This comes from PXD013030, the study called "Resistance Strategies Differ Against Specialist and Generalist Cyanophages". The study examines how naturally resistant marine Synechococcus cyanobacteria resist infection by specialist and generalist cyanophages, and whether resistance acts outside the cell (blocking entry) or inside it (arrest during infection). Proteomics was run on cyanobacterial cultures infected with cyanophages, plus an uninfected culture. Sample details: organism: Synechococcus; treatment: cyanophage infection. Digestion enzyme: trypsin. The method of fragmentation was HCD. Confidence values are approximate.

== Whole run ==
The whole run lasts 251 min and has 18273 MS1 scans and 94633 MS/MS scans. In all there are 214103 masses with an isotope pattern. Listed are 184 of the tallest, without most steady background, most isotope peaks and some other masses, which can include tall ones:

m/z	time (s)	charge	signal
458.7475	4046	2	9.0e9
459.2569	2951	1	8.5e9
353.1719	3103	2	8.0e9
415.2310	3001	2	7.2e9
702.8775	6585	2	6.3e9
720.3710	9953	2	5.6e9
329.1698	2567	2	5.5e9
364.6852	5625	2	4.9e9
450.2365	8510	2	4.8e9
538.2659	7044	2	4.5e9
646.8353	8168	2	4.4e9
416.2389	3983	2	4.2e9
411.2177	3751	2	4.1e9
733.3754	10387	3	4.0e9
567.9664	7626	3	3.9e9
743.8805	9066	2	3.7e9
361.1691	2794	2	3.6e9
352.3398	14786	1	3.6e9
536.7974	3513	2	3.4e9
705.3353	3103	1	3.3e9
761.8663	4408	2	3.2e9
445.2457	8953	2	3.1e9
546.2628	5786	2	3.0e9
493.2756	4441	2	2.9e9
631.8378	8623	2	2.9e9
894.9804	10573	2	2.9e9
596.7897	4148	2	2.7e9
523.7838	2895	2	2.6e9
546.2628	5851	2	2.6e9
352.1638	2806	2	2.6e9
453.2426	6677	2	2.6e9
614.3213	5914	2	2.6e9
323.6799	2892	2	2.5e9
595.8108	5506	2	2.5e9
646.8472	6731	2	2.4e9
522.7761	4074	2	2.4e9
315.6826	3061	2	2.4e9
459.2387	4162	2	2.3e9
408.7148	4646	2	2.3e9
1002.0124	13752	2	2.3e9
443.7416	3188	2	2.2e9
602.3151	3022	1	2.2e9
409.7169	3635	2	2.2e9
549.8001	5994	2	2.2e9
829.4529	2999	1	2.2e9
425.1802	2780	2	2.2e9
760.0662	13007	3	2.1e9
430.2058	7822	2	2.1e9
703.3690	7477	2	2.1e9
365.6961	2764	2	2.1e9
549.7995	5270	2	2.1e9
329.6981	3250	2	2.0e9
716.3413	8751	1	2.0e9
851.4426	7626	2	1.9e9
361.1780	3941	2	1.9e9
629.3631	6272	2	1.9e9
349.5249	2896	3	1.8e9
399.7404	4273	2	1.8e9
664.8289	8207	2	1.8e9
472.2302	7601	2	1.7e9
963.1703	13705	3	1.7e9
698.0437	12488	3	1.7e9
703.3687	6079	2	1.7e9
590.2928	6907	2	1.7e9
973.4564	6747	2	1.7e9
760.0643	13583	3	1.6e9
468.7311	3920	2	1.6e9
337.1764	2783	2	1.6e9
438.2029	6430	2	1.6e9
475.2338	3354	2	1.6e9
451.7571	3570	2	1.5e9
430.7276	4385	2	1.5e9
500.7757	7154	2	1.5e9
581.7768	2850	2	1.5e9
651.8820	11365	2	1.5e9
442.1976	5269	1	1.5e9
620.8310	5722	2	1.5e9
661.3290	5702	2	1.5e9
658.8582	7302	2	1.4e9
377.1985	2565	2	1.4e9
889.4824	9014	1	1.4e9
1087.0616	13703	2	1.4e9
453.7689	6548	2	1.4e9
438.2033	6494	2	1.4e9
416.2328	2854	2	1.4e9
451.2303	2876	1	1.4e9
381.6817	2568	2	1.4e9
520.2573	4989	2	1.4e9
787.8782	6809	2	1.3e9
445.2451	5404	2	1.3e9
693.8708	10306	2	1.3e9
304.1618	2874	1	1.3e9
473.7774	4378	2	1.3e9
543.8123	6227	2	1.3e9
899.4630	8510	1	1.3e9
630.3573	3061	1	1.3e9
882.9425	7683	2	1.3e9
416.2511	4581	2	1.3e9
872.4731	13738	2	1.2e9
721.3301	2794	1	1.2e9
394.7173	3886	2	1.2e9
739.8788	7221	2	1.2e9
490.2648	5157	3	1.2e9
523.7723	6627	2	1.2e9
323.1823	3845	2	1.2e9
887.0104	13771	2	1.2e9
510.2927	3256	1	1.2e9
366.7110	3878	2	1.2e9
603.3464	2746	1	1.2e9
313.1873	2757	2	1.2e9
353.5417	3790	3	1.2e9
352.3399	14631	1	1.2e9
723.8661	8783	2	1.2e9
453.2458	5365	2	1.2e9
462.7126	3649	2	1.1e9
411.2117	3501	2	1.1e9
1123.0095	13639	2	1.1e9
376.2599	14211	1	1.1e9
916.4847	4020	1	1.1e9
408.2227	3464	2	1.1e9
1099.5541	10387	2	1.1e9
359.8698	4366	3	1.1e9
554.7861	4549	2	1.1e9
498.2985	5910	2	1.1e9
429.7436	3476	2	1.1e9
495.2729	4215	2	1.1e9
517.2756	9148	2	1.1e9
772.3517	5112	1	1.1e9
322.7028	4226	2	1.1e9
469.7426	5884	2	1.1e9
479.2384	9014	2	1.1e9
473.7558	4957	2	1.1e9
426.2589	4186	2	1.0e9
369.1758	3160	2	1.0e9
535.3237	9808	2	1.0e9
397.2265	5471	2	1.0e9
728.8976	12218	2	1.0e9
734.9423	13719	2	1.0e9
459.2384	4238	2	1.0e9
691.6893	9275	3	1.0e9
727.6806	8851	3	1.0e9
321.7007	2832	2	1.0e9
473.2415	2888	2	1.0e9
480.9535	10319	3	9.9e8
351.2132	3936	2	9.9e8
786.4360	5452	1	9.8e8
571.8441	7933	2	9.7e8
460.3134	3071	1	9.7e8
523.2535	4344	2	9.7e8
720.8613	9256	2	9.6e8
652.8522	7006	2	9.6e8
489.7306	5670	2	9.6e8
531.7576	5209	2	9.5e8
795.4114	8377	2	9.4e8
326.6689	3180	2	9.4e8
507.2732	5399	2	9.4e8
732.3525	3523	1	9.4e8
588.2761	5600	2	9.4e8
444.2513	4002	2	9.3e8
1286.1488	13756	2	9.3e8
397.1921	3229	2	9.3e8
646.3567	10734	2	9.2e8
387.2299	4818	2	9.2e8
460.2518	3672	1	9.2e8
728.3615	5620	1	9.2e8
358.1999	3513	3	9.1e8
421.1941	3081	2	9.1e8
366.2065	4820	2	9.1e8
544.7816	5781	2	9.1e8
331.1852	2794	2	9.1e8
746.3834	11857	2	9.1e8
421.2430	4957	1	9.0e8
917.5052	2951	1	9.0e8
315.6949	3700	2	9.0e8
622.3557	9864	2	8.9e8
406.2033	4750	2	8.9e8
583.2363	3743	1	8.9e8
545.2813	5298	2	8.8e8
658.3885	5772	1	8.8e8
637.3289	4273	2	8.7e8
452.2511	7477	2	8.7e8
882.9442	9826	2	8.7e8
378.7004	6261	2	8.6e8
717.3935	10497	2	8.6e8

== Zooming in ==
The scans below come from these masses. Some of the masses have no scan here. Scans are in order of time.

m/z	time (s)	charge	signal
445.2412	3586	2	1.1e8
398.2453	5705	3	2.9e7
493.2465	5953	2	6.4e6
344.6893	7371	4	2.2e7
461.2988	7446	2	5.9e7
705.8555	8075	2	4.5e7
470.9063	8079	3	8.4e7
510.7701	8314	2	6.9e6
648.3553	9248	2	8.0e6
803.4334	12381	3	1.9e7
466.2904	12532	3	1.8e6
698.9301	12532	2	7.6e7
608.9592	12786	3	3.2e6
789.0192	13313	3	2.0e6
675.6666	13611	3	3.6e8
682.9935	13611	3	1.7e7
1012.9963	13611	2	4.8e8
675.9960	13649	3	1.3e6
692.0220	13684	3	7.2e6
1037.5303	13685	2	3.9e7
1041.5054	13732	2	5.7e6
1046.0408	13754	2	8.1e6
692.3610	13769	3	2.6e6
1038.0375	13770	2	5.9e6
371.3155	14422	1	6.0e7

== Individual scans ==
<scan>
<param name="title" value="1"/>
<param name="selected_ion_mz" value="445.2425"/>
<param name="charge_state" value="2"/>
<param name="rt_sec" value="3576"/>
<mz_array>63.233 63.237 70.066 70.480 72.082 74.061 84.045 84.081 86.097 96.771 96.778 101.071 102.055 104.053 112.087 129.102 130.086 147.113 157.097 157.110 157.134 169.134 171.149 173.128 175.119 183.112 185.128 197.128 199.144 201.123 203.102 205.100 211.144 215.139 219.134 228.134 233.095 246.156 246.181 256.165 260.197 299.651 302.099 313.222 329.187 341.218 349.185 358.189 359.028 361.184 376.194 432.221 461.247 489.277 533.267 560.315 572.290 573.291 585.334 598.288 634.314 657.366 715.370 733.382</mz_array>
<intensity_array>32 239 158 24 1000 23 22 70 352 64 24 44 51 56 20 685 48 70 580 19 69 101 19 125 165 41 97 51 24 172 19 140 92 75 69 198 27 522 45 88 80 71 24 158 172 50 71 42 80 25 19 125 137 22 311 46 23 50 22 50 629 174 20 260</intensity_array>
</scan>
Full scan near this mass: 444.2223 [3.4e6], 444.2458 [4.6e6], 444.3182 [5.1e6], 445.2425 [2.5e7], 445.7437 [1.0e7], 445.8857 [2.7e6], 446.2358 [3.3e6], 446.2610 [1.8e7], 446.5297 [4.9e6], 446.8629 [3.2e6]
Fragment ions: 175.119 y1 | 246.156 y2 | 361.184 y3 | 432.221 y4 | 533.267 y5 | 634.314 y6 | 733.382 y7 | 157.097 b2 | 256.165 b3 | 715.370 b8 | 157.110 y1-H2O | 358.189 y7-H2O++ | 129.102 a2 | 171.149 int(VV-CO) | 173.128 int(VT-CO) | 183.112 int(VT-H2O) | 199.144 int(VV) | 201.123 int(VT) | 203.102 int(TT) | 72.082 immonium V | 74.061 immonium T | 112.087 immonium R-NH3
Peptide call: GVVTTADAR
Posterior probability: 99%

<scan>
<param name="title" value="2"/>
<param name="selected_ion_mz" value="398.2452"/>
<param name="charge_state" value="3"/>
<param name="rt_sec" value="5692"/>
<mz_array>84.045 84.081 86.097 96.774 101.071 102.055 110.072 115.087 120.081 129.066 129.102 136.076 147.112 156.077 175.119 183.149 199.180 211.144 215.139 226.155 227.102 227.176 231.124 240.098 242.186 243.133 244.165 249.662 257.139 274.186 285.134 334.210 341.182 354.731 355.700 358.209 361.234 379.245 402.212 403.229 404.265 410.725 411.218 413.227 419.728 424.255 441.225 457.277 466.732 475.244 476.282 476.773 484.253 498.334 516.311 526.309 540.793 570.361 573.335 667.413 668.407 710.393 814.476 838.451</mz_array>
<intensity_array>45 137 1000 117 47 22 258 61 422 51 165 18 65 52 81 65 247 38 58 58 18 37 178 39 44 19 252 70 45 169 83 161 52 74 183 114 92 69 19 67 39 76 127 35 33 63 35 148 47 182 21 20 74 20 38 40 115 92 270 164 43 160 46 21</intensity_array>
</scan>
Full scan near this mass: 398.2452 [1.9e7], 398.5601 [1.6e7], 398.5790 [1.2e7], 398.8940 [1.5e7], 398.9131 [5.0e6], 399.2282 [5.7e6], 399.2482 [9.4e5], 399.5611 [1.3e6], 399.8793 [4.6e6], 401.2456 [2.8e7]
Fragment ions: 147.112 y1 | 244.165 y2 | 358.209 y3 | 457.277 y4 | 570.361 y5 | 667.413 y6 | 334.210 y6++ | 814.476 y7 | 242.186 b2 | 379.245 b3 | 526.309 b4 | 129.102 y1-H2O | 226.155 y2-H2O | 341.182 y3-NH3 | 361.234 b3-H2O | 183.149 int(PL-CO) | 211.144 int(PL) | 257.139 int(HF-CO) | 285.134 int(HF) | 413.227 int(KHF) | 424.255 int(PLVN) | 84.081 immonium K-NH3 | 86.097 immonium L/I | 110.072 immonium H | 120.081 immonium F
Peptide call: LKHFPLVNPK
Posterior probability: 99%

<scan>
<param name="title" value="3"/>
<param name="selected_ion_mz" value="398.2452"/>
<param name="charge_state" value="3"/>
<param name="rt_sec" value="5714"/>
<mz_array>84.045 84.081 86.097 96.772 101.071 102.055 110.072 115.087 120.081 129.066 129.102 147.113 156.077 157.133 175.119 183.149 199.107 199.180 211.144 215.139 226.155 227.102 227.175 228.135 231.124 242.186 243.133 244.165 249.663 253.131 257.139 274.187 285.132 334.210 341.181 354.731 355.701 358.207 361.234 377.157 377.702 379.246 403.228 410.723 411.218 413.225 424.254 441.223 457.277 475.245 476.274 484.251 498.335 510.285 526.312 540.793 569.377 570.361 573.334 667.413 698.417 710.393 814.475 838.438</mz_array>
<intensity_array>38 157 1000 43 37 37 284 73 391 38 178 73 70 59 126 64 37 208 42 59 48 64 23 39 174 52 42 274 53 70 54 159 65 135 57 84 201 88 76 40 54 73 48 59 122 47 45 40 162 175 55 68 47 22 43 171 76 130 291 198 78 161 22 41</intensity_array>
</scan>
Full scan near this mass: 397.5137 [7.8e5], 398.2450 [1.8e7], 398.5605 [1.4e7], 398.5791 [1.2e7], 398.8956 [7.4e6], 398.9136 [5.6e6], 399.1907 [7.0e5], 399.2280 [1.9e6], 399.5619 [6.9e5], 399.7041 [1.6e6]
Same precursor as scan 2 and at about the same time. Shared peaks include that scan's y1, y2, y3, y4, y5, y6, y6++ and y7.
Fragment ions: 147.113 y1 | 244.165 y2 | 358.207 y3 | 457.277 y4 | 570.361 y5 | 667.413 y6 | 334.210 y6++ | 814.475 y7 | 476.274 y8++ | 242.186 b2 | 379.246 b3 | 526.312 b4 | 129.102 y1-H2O | 226.155 y2-H2O | 341.181 y3-NH3 | 361.234 b3-H2O | 183.149 int(PL-CO) | 211.144 int(PL) | 257.139 int(HF-CO) | 285.132 int(HF) | 424.254 int(PLVN) | 510.285 int(KHFP) | 84.081 immonium K-NH3 | 86.097 immonium L/I | 110.072 immonium H | 120.081 immonium F
Peptide call: LKHFPLVNPK
Posterior probability: 99%

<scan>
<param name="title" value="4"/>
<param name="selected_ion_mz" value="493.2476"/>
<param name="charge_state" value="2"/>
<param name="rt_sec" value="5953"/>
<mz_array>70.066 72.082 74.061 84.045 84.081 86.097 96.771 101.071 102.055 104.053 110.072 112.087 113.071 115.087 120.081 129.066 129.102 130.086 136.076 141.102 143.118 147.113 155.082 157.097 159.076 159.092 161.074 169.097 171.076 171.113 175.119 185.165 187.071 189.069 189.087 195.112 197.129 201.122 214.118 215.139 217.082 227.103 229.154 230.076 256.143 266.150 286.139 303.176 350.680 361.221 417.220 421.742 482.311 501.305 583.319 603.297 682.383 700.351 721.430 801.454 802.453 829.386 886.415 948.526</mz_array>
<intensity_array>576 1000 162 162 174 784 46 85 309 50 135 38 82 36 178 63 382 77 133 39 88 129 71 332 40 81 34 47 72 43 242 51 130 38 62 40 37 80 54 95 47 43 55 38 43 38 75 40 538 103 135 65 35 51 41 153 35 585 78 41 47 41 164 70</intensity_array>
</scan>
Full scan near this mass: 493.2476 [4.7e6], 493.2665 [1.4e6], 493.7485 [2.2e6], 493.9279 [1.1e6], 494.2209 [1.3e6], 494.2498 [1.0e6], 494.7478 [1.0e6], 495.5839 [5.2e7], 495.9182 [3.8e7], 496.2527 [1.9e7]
Fragment ions: 175.119 y1 | 303.176 y2 | 417.220 y3 | 603.297 y4 | 700.351 y5 | 350.680 y5++ | 829.386 y6 | 886.415 y7 | 157.097 b2 | 286.139 b3 | 129.102 a2 | 159.076 int(GE-CO) | 187.071 int(GE) | 227.103 int(EP) | 70.066 immonium P | 72.082 immonium V | 84.045 immonium E-H2O | 101.071 immonium Q | 102.055 immonium E | 112.087 immonium R-NH3 | 159.092 immonium W
Peptide call: VGEPWNQR
Posterior probability: 99%

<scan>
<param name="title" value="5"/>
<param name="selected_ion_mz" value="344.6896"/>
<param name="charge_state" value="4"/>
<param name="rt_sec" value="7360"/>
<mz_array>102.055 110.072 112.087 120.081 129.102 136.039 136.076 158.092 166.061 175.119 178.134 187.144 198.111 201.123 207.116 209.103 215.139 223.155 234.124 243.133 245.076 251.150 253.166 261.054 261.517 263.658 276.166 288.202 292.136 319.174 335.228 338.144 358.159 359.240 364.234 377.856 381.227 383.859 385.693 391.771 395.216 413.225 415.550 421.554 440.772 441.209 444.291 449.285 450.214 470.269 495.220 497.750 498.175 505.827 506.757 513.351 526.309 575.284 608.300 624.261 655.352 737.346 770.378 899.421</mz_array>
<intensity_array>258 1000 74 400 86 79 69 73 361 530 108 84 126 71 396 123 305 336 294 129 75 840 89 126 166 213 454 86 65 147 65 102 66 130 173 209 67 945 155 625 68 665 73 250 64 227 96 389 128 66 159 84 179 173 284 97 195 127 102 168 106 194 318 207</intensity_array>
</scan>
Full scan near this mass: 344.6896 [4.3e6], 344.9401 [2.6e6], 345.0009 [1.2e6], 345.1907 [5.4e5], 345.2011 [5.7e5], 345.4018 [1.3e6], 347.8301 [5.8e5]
Fragment ions: 175.119 y1 | 276.166 y2 | 413.225 y3 | 207.116 y3++ | 526.309 y4 | 263.658 y4++ | 655.352 y5 | 770.378 y6 | 385.693 y6++ | 899.421 y7 | 450.214 y7++ | 506.757 y8++ | 575.284 y9++ | 383.859 y9+++ | 421.554 y10+++ | 364.234 b3 | 158.092 y1-NH3 | 395.216 y3-H2O | 198.111 y3-H2O++ | 319.174 y5-H2O++ | 441.209 y7-H2O++ | 497.750 y8-H2O++ | 215.139 int(LE-CO) | 223.155 int(LH-CO) | 243.133 int(LE) | 245.076 int(ED) | 251.150 int(LH) | 358.159 int(LED) | 495.220 int(HLED) | 102.055 immonium E | 110.072 immonium H | 112.087 immonium R-NH3
Peptide call: LLHLEDELHTR
Posterior probability: 99%

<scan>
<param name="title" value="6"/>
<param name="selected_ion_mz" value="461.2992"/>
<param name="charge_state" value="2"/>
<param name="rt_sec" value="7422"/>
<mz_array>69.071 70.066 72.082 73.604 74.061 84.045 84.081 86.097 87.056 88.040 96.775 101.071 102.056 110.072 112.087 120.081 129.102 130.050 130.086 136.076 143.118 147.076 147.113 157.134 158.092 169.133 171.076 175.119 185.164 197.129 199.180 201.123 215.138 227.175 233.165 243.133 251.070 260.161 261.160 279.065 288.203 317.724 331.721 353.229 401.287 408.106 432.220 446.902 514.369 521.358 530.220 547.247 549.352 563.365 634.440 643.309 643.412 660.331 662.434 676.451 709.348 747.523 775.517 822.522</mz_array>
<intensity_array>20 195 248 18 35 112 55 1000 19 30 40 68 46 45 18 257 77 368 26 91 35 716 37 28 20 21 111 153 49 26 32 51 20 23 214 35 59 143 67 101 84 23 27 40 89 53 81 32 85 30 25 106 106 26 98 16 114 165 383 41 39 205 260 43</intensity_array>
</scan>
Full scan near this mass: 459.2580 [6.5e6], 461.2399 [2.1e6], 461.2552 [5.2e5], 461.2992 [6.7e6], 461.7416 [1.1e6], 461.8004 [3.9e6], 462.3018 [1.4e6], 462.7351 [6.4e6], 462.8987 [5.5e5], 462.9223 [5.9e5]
Fragment ions: 147.076 y1 | 260.161 y2 | 822.522 y7 | 197.129 b2 | 353.229 b3 | 549.352 b5 | 662.434 b6 | 331.721 b6++ | 775.517 b7 | 130.050 y1-NH3 | 243.133 y2-NH3 | 169.133 a2 | 521.358 a5 | 634.440 a6 | 747.523 a7 | 199.180 int(LL-CO) | 227.175 int(LL) | 563.365 int(PRPVL) | 676.451 int(PRPVLL) | 70.066 immonium P | 72.082 immonium V | 84.045 immonium Q-NH3 | 86.097 immonium L/I | 101.071 immonium Q | 112.087 immonium R-NH3
Peptide call: VPRPVLLQ
Posterior probability: 75%
Runners-up: VPRPVLIQ, 25%
The I/L forms fit the peaks equally well.

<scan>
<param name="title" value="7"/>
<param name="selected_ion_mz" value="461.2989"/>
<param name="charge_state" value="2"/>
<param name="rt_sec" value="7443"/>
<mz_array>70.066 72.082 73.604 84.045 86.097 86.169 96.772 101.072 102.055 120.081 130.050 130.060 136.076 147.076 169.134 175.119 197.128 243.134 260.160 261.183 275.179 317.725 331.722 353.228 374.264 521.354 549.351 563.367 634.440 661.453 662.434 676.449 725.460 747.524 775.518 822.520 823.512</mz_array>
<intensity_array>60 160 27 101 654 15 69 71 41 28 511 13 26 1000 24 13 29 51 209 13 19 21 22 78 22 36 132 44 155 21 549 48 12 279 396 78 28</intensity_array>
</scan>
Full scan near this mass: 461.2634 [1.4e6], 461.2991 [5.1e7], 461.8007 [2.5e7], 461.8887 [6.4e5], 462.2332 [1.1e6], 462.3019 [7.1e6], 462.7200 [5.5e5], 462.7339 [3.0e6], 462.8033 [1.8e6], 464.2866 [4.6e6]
Fragment ions: 147.076 y1 | 260.160 y2 | 725.460 y6 | 822.520 y7 | 197.128 b2 | 353.228 b3 | 549.351 b5 | 275.179 b5++ | 662.434 b6 | 331.722 b6++ | 775.518 b7 | 130.050 y1-NH3 | 243.134 y2-NH3 | 169.134 a2 | 521.354 a5 | 634.440 a6 | 747.524 a7 | 563.367 int(PRPVL) | 676.449 int(PRPVLL) | 70.066 immonium P | 72.082 immonium V | 84.045 immonium Q-NH3 | 86.097 immonium L/I | 101.072 immonium Q
Peptide call: VPRPVLLQ
Posterior probability: 75%
Runners-up: VPRPVLIQ, 25%
The I/L forms fit the peaks equally well.

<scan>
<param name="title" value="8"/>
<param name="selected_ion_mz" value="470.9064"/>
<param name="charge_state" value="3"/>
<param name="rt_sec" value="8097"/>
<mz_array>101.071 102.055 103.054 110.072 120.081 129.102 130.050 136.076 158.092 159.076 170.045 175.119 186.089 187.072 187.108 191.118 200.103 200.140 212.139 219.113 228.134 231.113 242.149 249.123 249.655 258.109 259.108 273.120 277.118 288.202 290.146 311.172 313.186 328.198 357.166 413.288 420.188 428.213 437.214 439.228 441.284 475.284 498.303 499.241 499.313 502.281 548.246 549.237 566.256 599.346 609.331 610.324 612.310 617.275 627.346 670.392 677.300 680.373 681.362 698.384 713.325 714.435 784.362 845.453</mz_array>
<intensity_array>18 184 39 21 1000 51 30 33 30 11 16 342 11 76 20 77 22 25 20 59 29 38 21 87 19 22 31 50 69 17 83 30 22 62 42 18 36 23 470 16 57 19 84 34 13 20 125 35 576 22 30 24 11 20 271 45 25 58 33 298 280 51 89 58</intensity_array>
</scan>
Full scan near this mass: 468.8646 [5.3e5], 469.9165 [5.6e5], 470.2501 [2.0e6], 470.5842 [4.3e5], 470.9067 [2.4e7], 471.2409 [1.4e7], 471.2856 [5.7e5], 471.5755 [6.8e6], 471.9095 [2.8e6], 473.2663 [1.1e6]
Fragment ions: 175.119 y1 | 290.146 y2 | 437.214 y3 | 219.113 y3++ | 566.256 y4 | 713.325 y5 | 357.166 y5++ | 784.362 y6 | 200.140 b2 | 328.198 b3 | 441.284 b4 | 498.303 b5 | 249.655 b5++ | 627.346 b6 | 698.384 b7 | 845.453 b8 | 158.092 y1-NH3 | 273.120 y2-NH3 | 420.188 y3-NH3 | 548.246 y4-H2O | 311.172 b3-NH3 | 212.139 b4-H2O++ | 609.331 b6-H2O | 610.324 b6-NH3 | 680.373 b7-H2O | 681.362 b7-NH3 | 413.288 a4 | 670.392 a7 | 159.076 int(GE-CO) | 187.072 int(GE) | 200.103 int(AQ) | 242.149 int(QL) | 249.123 int(FE-CO) | 258.109 int(GEA) | 259.108 int(FE-H2O) | 277.118 int(FE) | 313.186 int(AQL) | 428.213 int(QLGE) | 101.071 immonium Q | 102.055 immonium E | 120.081 immonium F
Peptide call: KAQLGEAFEFDR
Posterior probability: 99%

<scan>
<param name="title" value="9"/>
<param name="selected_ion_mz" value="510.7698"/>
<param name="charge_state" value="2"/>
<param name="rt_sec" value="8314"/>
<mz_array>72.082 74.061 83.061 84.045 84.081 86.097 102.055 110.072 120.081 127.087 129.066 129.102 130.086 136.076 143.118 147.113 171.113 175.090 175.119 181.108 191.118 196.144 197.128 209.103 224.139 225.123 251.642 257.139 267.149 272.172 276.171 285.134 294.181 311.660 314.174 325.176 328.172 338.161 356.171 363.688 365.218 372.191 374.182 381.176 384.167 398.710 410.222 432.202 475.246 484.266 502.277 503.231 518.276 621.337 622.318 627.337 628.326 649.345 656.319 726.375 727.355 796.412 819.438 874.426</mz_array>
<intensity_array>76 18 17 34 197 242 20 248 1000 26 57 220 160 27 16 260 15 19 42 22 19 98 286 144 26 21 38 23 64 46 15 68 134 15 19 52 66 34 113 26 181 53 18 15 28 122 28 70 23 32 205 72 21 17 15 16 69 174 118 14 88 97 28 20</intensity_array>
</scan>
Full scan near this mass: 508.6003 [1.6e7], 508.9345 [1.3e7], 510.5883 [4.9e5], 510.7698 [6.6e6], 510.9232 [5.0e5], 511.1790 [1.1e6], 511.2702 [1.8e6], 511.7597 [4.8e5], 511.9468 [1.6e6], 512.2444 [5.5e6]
Fragment ions: 147.113 y1 | 294.181 y2 | 365.218 y3 | 502.277 y4 | 251.642 y4++ | 649.345 y5 | 325.176 y5++ | 796.412 y6 | 398.710 y6++ | 225.123 b2 | 372.191 b3 | 656.319 b5 | 727.355 b6 | 874.426 b7 | 129.102 y1-H2O | 130.086 y1-NH3 | 276.171 y2-H2O | 484.266 y4-H2O | 84.045 a1 | 197.128 a2 | 628.326 a5 | 181.108 int(HA-CO) | 209.103 int(HA) | 257.139 int(FH-CO) | 285.134 int(FH) | 356.171 int(FHA) | 432.202 int(FFH) | 84.081 immonium K-NH3 | 86.097 immonium L/I | 110.072 immonium H | 120.081 immonium F
Peptide call: [Gln->pyro-Glu]-QIFFHAFK
Posterior probability: 99%

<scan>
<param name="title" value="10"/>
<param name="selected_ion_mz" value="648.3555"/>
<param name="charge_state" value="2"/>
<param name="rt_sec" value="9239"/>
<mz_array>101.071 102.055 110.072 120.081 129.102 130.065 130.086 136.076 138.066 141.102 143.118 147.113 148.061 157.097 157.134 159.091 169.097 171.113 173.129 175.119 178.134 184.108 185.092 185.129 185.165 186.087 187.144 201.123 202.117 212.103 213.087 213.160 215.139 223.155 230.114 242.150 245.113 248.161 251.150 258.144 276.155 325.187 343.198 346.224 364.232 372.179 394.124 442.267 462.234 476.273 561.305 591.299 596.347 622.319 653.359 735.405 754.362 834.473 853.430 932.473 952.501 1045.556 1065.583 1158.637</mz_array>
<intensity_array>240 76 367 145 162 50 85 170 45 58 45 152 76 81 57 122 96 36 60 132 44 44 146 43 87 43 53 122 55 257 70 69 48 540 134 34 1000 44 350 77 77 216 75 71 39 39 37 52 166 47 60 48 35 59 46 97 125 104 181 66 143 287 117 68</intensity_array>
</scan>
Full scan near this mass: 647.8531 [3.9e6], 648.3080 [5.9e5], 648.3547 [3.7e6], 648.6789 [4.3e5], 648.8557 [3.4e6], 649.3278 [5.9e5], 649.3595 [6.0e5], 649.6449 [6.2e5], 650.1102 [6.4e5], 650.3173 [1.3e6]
Fragment ions: 147.113 y1 | 276.155 y2 | 462.234 y3 | 561.305 y4 | 932.473 y7 | 1045.556 y8 | 1158.637 y9 | 251.150 b2 | 364.232 b3 | 622.319 b5 | 735.405 b6 | 834.473 b7 | 129.102 y1-H2O | 130.086 y1-NH3 | 258.144 y2-H2O | 346.224 b3-H2O | 223.155 a2 | 372.179 int(LEE) | 102.055 immonium E | 110.072 immonium H | 159.091 immonium W
Peptide call: HILEEIVWEK
Posterior probability: 99%

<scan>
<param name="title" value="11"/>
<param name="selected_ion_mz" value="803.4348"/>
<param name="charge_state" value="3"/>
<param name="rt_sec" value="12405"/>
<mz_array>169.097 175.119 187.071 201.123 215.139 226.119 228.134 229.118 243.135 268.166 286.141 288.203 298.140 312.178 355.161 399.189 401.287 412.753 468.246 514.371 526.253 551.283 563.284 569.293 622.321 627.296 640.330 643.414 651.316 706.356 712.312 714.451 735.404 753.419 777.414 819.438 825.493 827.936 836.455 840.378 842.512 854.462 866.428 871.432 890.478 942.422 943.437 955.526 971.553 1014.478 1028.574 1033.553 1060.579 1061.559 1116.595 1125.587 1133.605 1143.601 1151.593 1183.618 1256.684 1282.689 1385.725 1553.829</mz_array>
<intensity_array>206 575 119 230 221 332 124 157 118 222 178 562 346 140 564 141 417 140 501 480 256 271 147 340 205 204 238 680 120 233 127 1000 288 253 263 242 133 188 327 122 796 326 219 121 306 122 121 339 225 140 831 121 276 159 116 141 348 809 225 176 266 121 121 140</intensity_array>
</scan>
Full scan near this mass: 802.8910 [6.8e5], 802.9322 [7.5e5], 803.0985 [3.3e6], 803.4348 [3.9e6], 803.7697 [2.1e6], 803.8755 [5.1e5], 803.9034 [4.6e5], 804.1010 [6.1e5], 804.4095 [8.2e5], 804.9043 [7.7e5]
Fragment ions: 175.119 y1 | 288.203 y2 | 401.287 y3 | 514.371 y4 | 643.414 y5 | 714.451 y6 | 640.330 b6 | 753.419 b7 | 854.462 b8 | 819.438 y15-NH3++ | 268.166 b3-H2O | 622.321 b6-H2O | 735.404 b7-H2O | 836.455 b8-H2O | 355.161 int(PQE) | 468.246 int(LPQE) | 569.293 int(PQEIT)
Peptide call: ATLPQEITPADLDAEKAELLLR with an M+1 precursor
Posterior probability: 90%

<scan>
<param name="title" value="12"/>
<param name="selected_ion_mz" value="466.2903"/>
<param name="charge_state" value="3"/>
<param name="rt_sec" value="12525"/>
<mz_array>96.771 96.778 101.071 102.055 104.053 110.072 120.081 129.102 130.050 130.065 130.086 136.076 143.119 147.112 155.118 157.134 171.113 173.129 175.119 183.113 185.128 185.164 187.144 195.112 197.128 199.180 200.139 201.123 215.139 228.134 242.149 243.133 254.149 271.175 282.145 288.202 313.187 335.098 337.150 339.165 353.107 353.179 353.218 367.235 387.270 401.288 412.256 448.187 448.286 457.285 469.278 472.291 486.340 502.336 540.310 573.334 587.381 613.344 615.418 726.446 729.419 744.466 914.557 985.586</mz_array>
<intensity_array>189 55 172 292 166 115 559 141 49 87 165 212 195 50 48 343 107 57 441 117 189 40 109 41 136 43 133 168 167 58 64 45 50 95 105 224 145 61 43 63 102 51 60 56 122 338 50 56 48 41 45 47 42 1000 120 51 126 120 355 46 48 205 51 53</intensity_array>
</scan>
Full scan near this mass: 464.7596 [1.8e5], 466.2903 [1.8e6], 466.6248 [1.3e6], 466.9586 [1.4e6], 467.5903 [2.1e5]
Fragment ions: 175.119 y1 | 288.202 y2 | 401.288 y3 | 502.336 y4 | 615.418 y5 | 744.466 y6 | 914.557 y8 | 185.128 b2 | 313.187 b3 | 412.256 b4 | 540.310 b6 | 271.175 y2-NH3 | 726.446 y6-H2O | 157.134 a2 | 143.119 int(VA-CO) | 171.113 int(VA) | 187.144 int(IT-CO) | 197.128 int(IT-H2O) | 200.139 int(QV-CO) | 215.139 int(IT) | 228.134 int(QV) | 242.149 int(LQ) | 243.133 int(LE) | 101.071 immonium Q | 102.055 immonium E
Peptide call: ALQVAGLEITLIR
Posterior probability: 99%

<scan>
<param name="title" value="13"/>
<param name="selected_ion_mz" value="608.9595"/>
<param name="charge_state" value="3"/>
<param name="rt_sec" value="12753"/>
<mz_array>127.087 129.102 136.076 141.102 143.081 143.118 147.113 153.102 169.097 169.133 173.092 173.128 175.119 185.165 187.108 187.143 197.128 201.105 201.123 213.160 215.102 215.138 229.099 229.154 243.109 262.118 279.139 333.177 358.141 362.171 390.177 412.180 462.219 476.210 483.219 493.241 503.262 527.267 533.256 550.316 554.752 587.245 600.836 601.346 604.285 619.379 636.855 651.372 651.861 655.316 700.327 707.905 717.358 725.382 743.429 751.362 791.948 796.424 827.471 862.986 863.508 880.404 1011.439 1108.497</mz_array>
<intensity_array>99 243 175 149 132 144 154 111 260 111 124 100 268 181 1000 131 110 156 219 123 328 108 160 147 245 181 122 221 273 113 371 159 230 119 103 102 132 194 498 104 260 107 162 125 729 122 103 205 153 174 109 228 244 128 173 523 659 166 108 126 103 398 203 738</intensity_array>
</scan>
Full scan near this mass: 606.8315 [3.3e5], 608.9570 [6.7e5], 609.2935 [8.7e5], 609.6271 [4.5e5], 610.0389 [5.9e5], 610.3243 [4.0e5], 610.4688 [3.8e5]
Fragment ions: 147.113 y1 | 333.177 y3 | 462.219 y4 | 533.256 y5 | 751.362 y7 | 880.404 y8 | 1011.439 y9 | 1108.497 y10 | 554.752 y10++ | 215.102 b2 | 362.171 b3 | 476.210 b4 | 717.358 b6 | 129.102 y1-H2O | 587.245 b5-NH3 | 700.327 b6-NH3 | 187.108 a2 | 143.081 int(AA) | 201.105 int(PM-CO) | 229.099 int(PM) | 243.109 int(NQ) | 262.118 int(FN) | 358.141 int(PME) | 390.177 int(FNQ) | 503.262 int(FNQL)
Peptide call: DVFNQLPMEFAAEADK
Posterior probability: 90%

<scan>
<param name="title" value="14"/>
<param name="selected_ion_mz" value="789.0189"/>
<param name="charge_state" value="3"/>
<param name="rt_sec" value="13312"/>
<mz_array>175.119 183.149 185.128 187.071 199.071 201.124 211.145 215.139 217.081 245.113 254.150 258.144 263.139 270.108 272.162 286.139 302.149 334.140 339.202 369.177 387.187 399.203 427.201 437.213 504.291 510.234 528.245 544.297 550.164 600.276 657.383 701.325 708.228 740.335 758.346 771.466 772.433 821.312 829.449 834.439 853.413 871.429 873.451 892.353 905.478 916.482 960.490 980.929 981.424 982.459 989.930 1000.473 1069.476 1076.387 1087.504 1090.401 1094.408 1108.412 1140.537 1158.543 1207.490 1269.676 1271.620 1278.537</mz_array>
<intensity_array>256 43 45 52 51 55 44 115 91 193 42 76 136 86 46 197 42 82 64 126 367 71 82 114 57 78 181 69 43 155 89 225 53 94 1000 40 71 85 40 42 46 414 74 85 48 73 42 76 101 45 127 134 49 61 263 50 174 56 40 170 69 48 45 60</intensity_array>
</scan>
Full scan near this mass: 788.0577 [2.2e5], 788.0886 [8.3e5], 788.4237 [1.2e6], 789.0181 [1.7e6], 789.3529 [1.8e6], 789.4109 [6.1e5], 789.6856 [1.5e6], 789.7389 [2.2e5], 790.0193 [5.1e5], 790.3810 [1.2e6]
Fragment ions: no assignments
Peptide call: unassigned

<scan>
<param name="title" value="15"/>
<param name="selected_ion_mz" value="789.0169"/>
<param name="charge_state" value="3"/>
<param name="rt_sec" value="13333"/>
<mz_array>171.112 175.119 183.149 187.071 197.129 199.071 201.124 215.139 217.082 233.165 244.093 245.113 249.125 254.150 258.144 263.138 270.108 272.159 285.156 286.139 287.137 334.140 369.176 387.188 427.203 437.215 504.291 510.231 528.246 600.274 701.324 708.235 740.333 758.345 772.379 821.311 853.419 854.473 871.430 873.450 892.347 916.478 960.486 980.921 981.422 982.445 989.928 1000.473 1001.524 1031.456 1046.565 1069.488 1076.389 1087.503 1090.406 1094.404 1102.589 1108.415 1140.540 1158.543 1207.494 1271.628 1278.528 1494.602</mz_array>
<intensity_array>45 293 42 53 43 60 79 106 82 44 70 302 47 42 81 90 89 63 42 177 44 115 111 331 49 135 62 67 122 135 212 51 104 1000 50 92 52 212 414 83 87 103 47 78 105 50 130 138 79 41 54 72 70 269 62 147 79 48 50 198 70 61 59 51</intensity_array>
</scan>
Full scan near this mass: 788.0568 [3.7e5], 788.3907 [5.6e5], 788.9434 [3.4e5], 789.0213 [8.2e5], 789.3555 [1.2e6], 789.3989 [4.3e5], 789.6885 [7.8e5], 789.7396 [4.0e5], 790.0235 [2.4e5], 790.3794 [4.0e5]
Fragment ions: no assignments
Peptide call: no confident match

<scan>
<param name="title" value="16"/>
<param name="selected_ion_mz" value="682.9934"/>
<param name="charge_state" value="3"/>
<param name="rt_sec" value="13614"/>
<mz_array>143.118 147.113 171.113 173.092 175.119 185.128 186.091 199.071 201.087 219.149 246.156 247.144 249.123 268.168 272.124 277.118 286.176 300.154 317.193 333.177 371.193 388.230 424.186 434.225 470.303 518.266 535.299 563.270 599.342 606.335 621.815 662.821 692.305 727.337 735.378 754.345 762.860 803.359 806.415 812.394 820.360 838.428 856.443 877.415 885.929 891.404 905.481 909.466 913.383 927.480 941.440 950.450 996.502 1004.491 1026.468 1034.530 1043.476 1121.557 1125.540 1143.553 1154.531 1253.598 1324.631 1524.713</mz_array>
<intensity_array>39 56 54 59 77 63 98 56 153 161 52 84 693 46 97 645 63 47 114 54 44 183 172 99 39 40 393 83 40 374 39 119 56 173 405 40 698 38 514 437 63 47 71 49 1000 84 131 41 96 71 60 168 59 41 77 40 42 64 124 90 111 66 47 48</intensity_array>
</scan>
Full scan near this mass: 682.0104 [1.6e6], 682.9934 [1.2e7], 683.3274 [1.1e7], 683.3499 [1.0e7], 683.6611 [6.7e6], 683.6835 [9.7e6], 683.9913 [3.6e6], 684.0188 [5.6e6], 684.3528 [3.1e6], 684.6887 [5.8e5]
Fragment ions: no assignments
Peptide call: not identified

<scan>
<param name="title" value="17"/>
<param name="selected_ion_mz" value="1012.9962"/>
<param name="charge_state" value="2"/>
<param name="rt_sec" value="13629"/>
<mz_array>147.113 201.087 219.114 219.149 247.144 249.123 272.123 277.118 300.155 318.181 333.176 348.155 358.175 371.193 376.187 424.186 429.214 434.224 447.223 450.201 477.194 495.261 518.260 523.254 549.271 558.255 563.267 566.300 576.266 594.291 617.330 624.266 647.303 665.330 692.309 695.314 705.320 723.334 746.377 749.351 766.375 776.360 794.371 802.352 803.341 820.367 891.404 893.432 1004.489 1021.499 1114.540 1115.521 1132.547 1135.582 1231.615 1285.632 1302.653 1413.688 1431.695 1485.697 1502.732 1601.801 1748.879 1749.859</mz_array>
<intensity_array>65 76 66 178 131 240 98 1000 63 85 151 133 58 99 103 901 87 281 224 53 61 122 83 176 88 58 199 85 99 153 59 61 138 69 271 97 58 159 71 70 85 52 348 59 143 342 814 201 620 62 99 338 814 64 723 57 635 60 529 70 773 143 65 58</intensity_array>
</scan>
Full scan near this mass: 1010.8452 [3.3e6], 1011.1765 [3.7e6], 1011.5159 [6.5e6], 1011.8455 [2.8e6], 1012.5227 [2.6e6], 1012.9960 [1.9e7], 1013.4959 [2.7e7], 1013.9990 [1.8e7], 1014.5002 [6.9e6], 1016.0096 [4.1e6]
Fragment ions: 147.113 y1 | 333.176 y3 | 434.224 y4 | 563.267 y5 | 692.309 y6 | 820.367 y7 | 891.404 y8 | 1004.489 y9 | 1132.547 y10 | 1231.615 y11 | 1302.653 y12 | 1431.695 y13 | 1502.732 y14 | 1601.801 y15 | 1748.879 y16 | 277.118 b2 | 424.186 b3 | 523.254 b4 | 594.291 b5 | 723.334 b6 | 794.371 b7 | 893.432 b8 | 1021.499 b9 | 802.352 y7-H2O | 803.341 y7-NH3 | 1114.540 y10-H2O | 1115.521 y10-NH3 | 1285.632 y12-NH3 | 1413.688 y13-H2O | 1485.697 y14-NH3 | 705.320 b6-H2O | 776.360 b7-H2O | 249.123 a2 | 495.261 a4 | 566.300 a5 | 766.375 a7 | 201.087 int(AE) | 219.149 int(FV-CO) | 247.144 int(FV) | 272.123 int(AEA) | 300.155 int(VAE) | 318.181 int(FVA) | 358.175 int(EFV-H2O) | 371.193 int(VAEA) | 376.187 int(EFV) | 447.223 int(EFVA)
Peptide call: FEFVAEAVQLAQEETGEK
Posterior probability: 99%

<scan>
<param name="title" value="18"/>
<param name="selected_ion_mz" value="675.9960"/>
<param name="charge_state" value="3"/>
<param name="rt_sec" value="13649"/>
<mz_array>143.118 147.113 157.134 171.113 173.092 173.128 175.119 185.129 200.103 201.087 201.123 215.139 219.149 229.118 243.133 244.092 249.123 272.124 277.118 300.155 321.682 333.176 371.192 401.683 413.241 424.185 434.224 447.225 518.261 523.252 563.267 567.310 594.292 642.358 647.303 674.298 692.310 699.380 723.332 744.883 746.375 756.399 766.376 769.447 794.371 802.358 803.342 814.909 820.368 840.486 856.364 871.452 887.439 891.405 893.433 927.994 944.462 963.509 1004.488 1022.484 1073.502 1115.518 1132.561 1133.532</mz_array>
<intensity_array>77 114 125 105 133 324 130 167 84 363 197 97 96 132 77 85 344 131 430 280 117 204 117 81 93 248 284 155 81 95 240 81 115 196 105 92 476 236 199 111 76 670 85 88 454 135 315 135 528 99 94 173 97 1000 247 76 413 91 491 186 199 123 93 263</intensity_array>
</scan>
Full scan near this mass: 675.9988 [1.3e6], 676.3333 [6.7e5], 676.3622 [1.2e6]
Relative to scan 17, the neutral mass is about 0.99 Da heavier. Recurring here: scan 17's y1, y3, y4, y5, y6, y7, y8 and y9. Shifted by that mass: scan 17's b9 to 1022.484, y10 to 1133.532.
Fragment ions: 147.113 y1 | 333.176 y3 | 434.224 y4 | 563.267 y5 | 692.310 y6 | 820.368 y7 | 891.405 y8 | 1004.488 y9 | 1133.532 y10 | 277.118 b2 | 424.185 b3 | 523.252 b4 | 594.292 b5 | 723.332 b6 | 794.371 b7 | 893.433 b8 | 1022.484 b9 | 674.298 y6-H2O | 802.358 y7-H2O | 803.342 y7-NH3 | 401.683 y7-H2O++ | 1115.518 y10-H2O | 249.123 a2 | 766.376 a7 | 143.118 int(VA-CO) | 157.134 int(LA-CO) | 171.113 int(VA) | 173.092 int(AE-CO) | 185.129 int(LA) | 200.103 int(AQ) | 201.087 int(AE) | 201.123 int(VQ[Deamidated]-CO) | 215.139 int(Q[Deamidated]L-CO) | 229.118 int(VQ[Deamidated]) | 243.133 int(Q[Deamidated]L) | 272.124 int(AEA) | 300.155 int(VAE) | 371.192 int(VAEA) | 413.241 int(AVQ[Deamidated]L) | 447.225 int(EFVA)
Peptide call: FEFVAEAVQ[Deamidated]LAQEETGEK
Posterior probability: 95%

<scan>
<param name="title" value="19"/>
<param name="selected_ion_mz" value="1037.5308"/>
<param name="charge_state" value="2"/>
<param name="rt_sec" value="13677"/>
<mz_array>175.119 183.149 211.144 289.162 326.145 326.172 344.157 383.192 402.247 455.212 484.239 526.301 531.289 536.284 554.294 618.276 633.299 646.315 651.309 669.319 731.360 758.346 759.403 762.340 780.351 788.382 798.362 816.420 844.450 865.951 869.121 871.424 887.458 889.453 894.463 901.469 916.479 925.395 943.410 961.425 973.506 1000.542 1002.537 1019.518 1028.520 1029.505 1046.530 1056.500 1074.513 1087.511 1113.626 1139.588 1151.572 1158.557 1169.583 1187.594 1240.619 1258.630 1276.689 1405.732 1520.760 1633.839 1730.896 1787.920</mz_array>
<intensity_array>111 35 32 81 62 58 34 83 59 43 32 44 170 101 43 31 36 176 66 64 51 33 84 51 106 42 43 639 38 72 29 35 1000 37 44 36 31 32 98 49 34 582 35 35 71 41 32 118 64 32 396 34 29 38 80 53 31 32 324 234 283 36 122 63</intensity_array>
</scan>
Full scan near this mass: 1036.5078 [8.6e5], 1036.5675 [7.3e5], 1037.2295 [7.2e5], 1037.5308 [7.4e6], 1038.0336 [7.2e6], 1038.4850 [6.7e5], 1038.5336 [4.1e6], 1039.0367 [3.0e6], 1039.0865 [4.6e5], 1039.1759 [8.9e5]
Fragment ions: 175.119 y1 | 289.162 y2 | 402.247 y3 | 531.289 y4 | 646.315 y5 | 759.403 y6 | 816.420 y7 | 887.458 y8 | 1000.542 y9 | 1113.626 y10 | 1276.689 y11 | 1405.732 y12 | 1520.760 y13 | 1633.839 y14 | 1730.896 y15 | 865.951 y15++ | 1787.920 y16 | 894.463 y16++ | 973.506 y18++ | 344.157 b5 | 554.294 b7 | 669.319 b8 | 798.362 b9 | 961.425 b10 | 1074.513 b11 | 1187.594 b12 | 1258.630 b13 | 326.145 b5-H2O | 536.284 b7-H2O | 651.309 b8-H2O | 780.351 b9-H2O | 943.410 b10-H2O | 1056.500 b11-H2O | 1169.583 b12-H2O | 1240.619 b13-H2O | 526.301 a7 | 1028.520 prec-H2O++ | 183.149 int(PL-CO) | 211.144 int(PL) | 326.172 int(PLD) | 383.192 int(GPLD) | 455.212 int(PLDE) | 618.276 int(PLDEY) | 731.360 int(PLDEYL)
Peptide call: AGGTGPLDEYLIAGLDEINR
Posterior probability: 70%
Runners-up: AGGTGPLDEYLIAGIDEINR, 25%
The I/L forms fit the peaks equally well.

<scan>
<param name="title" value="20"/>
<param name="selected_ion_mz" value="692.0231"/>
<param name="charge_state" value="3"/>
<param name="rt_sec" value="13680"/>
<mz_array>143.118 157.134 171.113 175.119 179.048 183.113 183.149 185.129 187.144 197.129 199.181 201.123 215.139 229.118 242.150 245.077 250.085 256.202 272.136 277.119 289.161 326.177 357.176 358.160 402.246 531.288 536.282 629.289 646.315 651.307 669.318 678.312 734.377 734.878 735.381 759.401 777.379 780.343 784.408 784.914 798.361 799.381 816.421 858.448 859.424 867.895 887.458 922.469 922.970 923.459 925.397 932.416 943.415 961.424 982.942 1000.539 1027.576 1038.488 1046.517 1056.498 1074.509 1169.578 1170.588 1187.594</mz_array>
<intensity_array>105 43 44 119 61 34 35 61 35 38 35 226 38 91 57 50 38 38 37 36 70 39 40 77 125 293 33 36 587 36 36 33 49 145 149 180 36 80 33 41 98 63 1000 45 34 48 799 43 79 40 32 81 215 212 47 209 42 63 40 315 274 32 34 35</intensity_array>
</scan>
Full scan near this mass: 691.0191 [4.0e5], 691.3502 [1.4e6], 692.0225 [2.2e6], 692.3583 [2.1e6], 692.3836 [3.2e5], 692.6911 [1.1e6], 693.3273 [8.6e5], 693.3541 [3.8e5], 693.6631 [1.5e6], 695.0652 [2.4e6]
Fragment ions: 175.119 y1 | 289.161 y2 | 402.246 y3 | 531.288 y4 | 646.315 y5 | 759.401 y6 | 816.421 y7 | 887.458 y8 | 1000.539 y9 | 669.318 b8 | 798.361 b9 | 961.424 b10 | 1074.509 b11 | 1187.594 b12 | 272.136 y2-NH3 | 629.289 y5-NH3 | 536.282 b7-H2O | 651.307 b8-H2O | 943.415 b10-H2O | 1056.498 b11-H2O | 1169.578 b12-H2O | 1046.517 a11 | 143.118 int(GL-CO) | 157.134 int(IA-CO) | 171.113 int(GL) | 185.129 int(IA) | 201.123 int(LD-CO) | 229.118 int(LD) | 242.150 int(IAG) | 245.077 int(DE) | 357.176 int(EIN) | 358.160 int(LDE) | 1170.588 b12-H2O iso1
Peptide call: AGGTGPLDEYLIAGLDEINR
Posterior probability: 70%
Runners-up: AGGTGPLDEYLIAGIDEINR, 25%
The I/L forms fit the peaks equally well.

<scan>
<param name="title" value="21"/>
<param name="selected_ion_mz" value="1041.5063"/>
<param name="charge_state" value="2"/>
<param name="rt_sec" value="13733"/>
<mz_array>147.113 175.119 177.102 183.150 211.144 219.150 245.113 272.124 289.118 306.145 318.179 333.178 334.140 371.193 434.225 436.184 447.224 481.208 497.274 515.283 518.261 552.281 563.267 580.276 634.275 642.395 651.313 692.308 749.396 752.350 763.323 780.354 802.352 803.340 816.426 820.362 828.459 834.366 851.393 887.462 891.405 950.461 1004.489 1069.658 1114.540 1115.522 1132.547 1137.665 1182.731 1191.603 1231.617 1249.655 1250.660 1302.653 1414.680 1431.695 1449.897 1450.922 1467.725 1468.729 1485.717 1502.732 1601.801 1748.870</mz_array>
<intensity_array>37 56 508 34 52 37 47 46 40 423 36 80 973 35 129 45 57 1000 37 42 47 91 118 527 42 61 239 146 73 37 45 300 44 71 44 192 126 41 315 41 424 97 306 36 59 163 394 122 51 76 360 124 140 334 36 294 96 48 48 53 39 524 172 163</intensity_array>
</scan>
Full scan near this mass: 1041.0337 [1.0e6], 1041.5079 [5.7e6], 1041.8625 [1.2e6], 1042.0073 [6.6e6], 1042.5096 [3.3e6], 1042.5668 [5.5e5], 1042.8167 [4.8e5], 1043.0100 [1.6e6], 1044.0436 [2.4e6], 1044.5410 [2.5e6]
Relative to scan 17, this peptide measures about 57.02 Da heavier. The peaks in common include that scan's y9, y10, y11, y12, y13, y14, y15 and y16. Shifted by that mass: scan 17's b2 to 334.140, b3 to 481.208, b4 to 580.276, b5 to 651.313, b6 to 780.354.
Fragment ions: 147.113 y1 | 333.178 y3 | 434.225 y4 | 563.267 y5 | 692.308 y6 | 820.362 y7 | 891.405 y8 | 1004.489 y9 | 1132.547 y10 | 1231.617 y11 | 1302.653 y12 | 1431.695 y13 | 1502.732 y14 | 1601.801 y15 | 1748.870 y16 | 334.140 b2 | 481.208 b3 | 580.276 b4 | 651.313 b5 | 780.354 b6 | 851.393 b7 | 950.461 b8 | 1191.603 b10 | 802.352 y7-H2O | 803.340 y7-NH3 | 1114.540 y10-H2O | 1115.522 y10-NH3 | 1414.680 y13-NH3 | 1485.717 y14-NH3 | 177.102 a1 | 306.145 a2 | 552.281 a4 | 272.124 int(AEA) | 318.179 int(FVA) | 371.193 int(VAEA) | 447.224 int(EFVA)
Peptide call: [Carbamidomethyl]-FEFVAEAVQLAQEETGEK
Posterior probability: 70%

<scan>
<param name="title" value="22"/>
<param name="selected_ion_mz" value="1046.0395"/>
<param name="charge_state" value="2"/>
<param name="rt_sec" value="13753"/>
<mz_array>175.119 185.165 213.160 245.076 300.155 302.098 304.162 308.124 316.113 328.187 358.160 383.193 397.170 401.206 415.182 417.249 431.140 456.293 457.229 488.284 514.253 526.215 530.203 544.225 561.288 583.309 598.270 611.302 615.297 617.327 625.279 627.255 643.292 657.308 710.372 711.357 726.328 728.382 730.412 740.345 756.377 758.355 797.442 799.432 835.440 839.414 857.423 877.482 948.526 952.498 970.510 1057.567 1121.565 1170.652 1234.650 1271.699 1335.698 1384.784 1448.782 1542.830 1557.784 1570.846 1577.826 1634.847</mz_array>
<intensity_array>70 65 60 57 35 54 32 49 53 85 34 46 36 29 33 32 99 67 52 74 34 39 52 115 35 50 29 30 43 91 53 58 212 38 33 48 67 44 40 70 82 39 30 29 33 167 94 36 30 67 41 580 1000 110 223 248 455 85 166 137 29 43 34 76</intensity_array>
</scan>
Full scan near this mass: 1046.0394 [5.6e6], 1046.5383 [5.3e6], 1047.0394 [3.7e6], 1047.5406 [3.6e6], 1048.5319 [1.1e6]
Fragment ions: 175.119 y1 | 304.162 y2 | 417.249 y3 | 488.284 y4 | 617.327 y5 | 730.412 y6 | 877.482 y7 | 1121.565 y9 | 561.288 y9++ | 1234.650 y10 | 1335.698 y11 | 1448.782 y12 | 1577.826 y13 | 1634.847 y14 | 213.160 b2 | 328.187 b3 | 457.229 b4 | 514.253 b5 | 643.292 b6 | 756.377 b7 | 857.423 b8 | 970.510 b9 | 1057.567 y9-CH4SO | 1170.652 y10-CH4SO | 1271.699 y11-CH4SO | 1384.784 y12-CH4SO | 1570.846 y14-CH4SO | 625.279 b6-H2O | 839.414 b8-H2O | 952.498 b9-H2O | 185.165 a2 | 615.297 a6 | 728.382 a7 | 245.076 int(DE) | 300.155 int(GEI) | 302.098 int(DEG) | 316.113 int(EGE) | 358.160 int(LDE) | 401.206 int(GEIT) | 415.182 int(LDEG) | 431.140 int(DEGE)
Peptide call: VLDEGEITLPM[Oxidation]FIEAIER
Posterior probability: 99%

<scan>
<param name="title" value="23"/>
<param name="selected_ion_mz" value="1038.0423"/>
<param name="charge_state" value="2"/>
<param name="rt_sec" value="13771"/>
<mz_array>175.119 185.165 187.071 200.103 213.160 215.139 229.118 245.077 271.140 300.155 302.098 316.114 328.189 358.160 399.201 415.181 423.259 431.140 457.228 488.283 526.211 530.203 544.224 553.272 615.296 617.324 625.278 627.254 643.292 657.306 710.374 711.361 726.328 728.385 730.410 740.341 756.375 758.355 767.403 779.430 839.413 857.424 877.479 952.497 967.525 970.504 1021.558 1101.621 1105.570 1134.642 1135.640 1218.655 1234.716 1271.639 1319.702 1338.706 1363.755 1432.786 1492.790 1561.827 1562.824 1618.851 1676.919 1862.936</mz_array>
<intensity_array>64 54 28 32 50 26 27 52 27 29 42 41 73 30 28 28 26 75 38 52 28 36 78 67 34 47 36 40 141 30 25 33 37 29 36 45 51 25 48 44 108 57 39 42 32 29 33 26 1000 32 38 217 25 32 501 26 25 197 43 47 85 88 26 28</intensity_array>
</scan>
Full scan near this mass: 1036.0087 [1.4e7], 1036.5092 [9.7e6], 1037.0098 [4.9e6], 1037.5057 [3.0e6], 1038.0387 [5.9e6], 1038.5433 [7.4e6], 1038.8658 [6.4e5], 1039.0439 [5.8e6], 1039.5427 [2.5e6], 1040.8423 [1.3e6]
Relative to scan 22, this peptide measures about 15.99 Da lighter. The peaks in common include scan 22's b7, b8, b9, y1, y4, y5, y6 and y7. Shifted by that mass: scan 22's y9 to 1105.570, y10 to 1218.655, y11 to 1319.702, y12 to 1432.786, y13 to 1561.827.
Fragment ions: 175.119 y1 | 488.283 y4 | 617.324 y5 | 730.410 y6 | 877.479 y7 | 1105.570 y9 | 1218.655 y10 | 1319.702 y11 | 1432.786 y12 | 1561.827 y13 | 1618.851 y14 | 1862.936 y16 | 213.160 b2 | 328.189 b3 | 457.228 b4 | 643.292 b6 | 756.375 b7 | 857.424 b8 | 970.504 b9 | 625.278 b6-H2O | 839.413 b8-H2O | 952.497 b9-H2O | 185.165 a2 | 615.296 a6 | 728.385 a7 | 187.071 int(EG) | 215.139 int(IT) | 229.118 int(LD) | 245.077 int(DE) | 300.155 int(GEI) | 302.098 int(DEG) | 316.114 int(EGE) | 358.160 int(LDE) | 415.181 int(LDEG) | 431.140 int(DEGE) | 1562.824 y13 iso1
Peptide call: VLDEGEITLPMFIEAIER
Posterior probability: 99%

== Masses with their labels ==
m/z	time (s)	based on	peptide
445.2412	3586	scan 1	GVVTTADAR
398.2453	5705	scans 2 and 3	LKHFPLVNPK
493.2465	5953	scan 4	VGEPWNQR
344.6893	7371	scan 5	LLHLEDELHTR
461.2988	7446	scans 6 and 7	VPRPVLLQ (I or L uncertain)
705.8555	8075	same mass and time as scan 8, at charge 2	KAQLGEAFEFDR
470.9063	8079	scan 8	KAQLGEAFEFDR
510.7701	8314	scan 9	[Gln->pyro-Glu]-QIFFHAFK
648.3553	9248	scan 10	HILEEIVWEK
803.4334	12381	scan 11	ATLPQEITPADLDAEKAELLLR with an M+1 precursor
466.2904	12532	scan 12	ALQVAGLEITLIR
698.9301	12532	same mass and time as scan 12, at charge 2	ALQVAGLEITLIR
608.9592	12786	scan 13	DVFNQLPMEFAAEADK
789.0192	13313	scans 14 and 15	unassigned
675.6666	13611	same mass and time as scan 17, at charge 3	FEFVAEAVQLAQEETGEK
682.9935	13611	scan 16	unassigned
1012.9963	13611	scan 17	FEFVAEAVQLAQEETGEK
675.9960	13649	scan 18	FEFVAEAVQ[Deamidated]LAQEETGEK
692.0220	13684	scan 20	AGGTGPLDEYLIAGLDEINR (I or L uncertain)
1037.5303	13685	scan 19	AGGTGPLDEYLIAGLDEINR (I or L uncertain)
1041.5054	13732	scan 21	[Carbamidomethyl]-FEFVAEAVQLAQEETGEK (uncertain)
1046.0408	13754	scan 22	VLDEGEITLPM[Oxidation]FIEAIER
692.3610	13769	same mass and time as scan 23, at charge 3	VLDEGEITLPMFIEAIER
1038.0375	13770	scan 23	VLDEGEITLPMFIEAIER
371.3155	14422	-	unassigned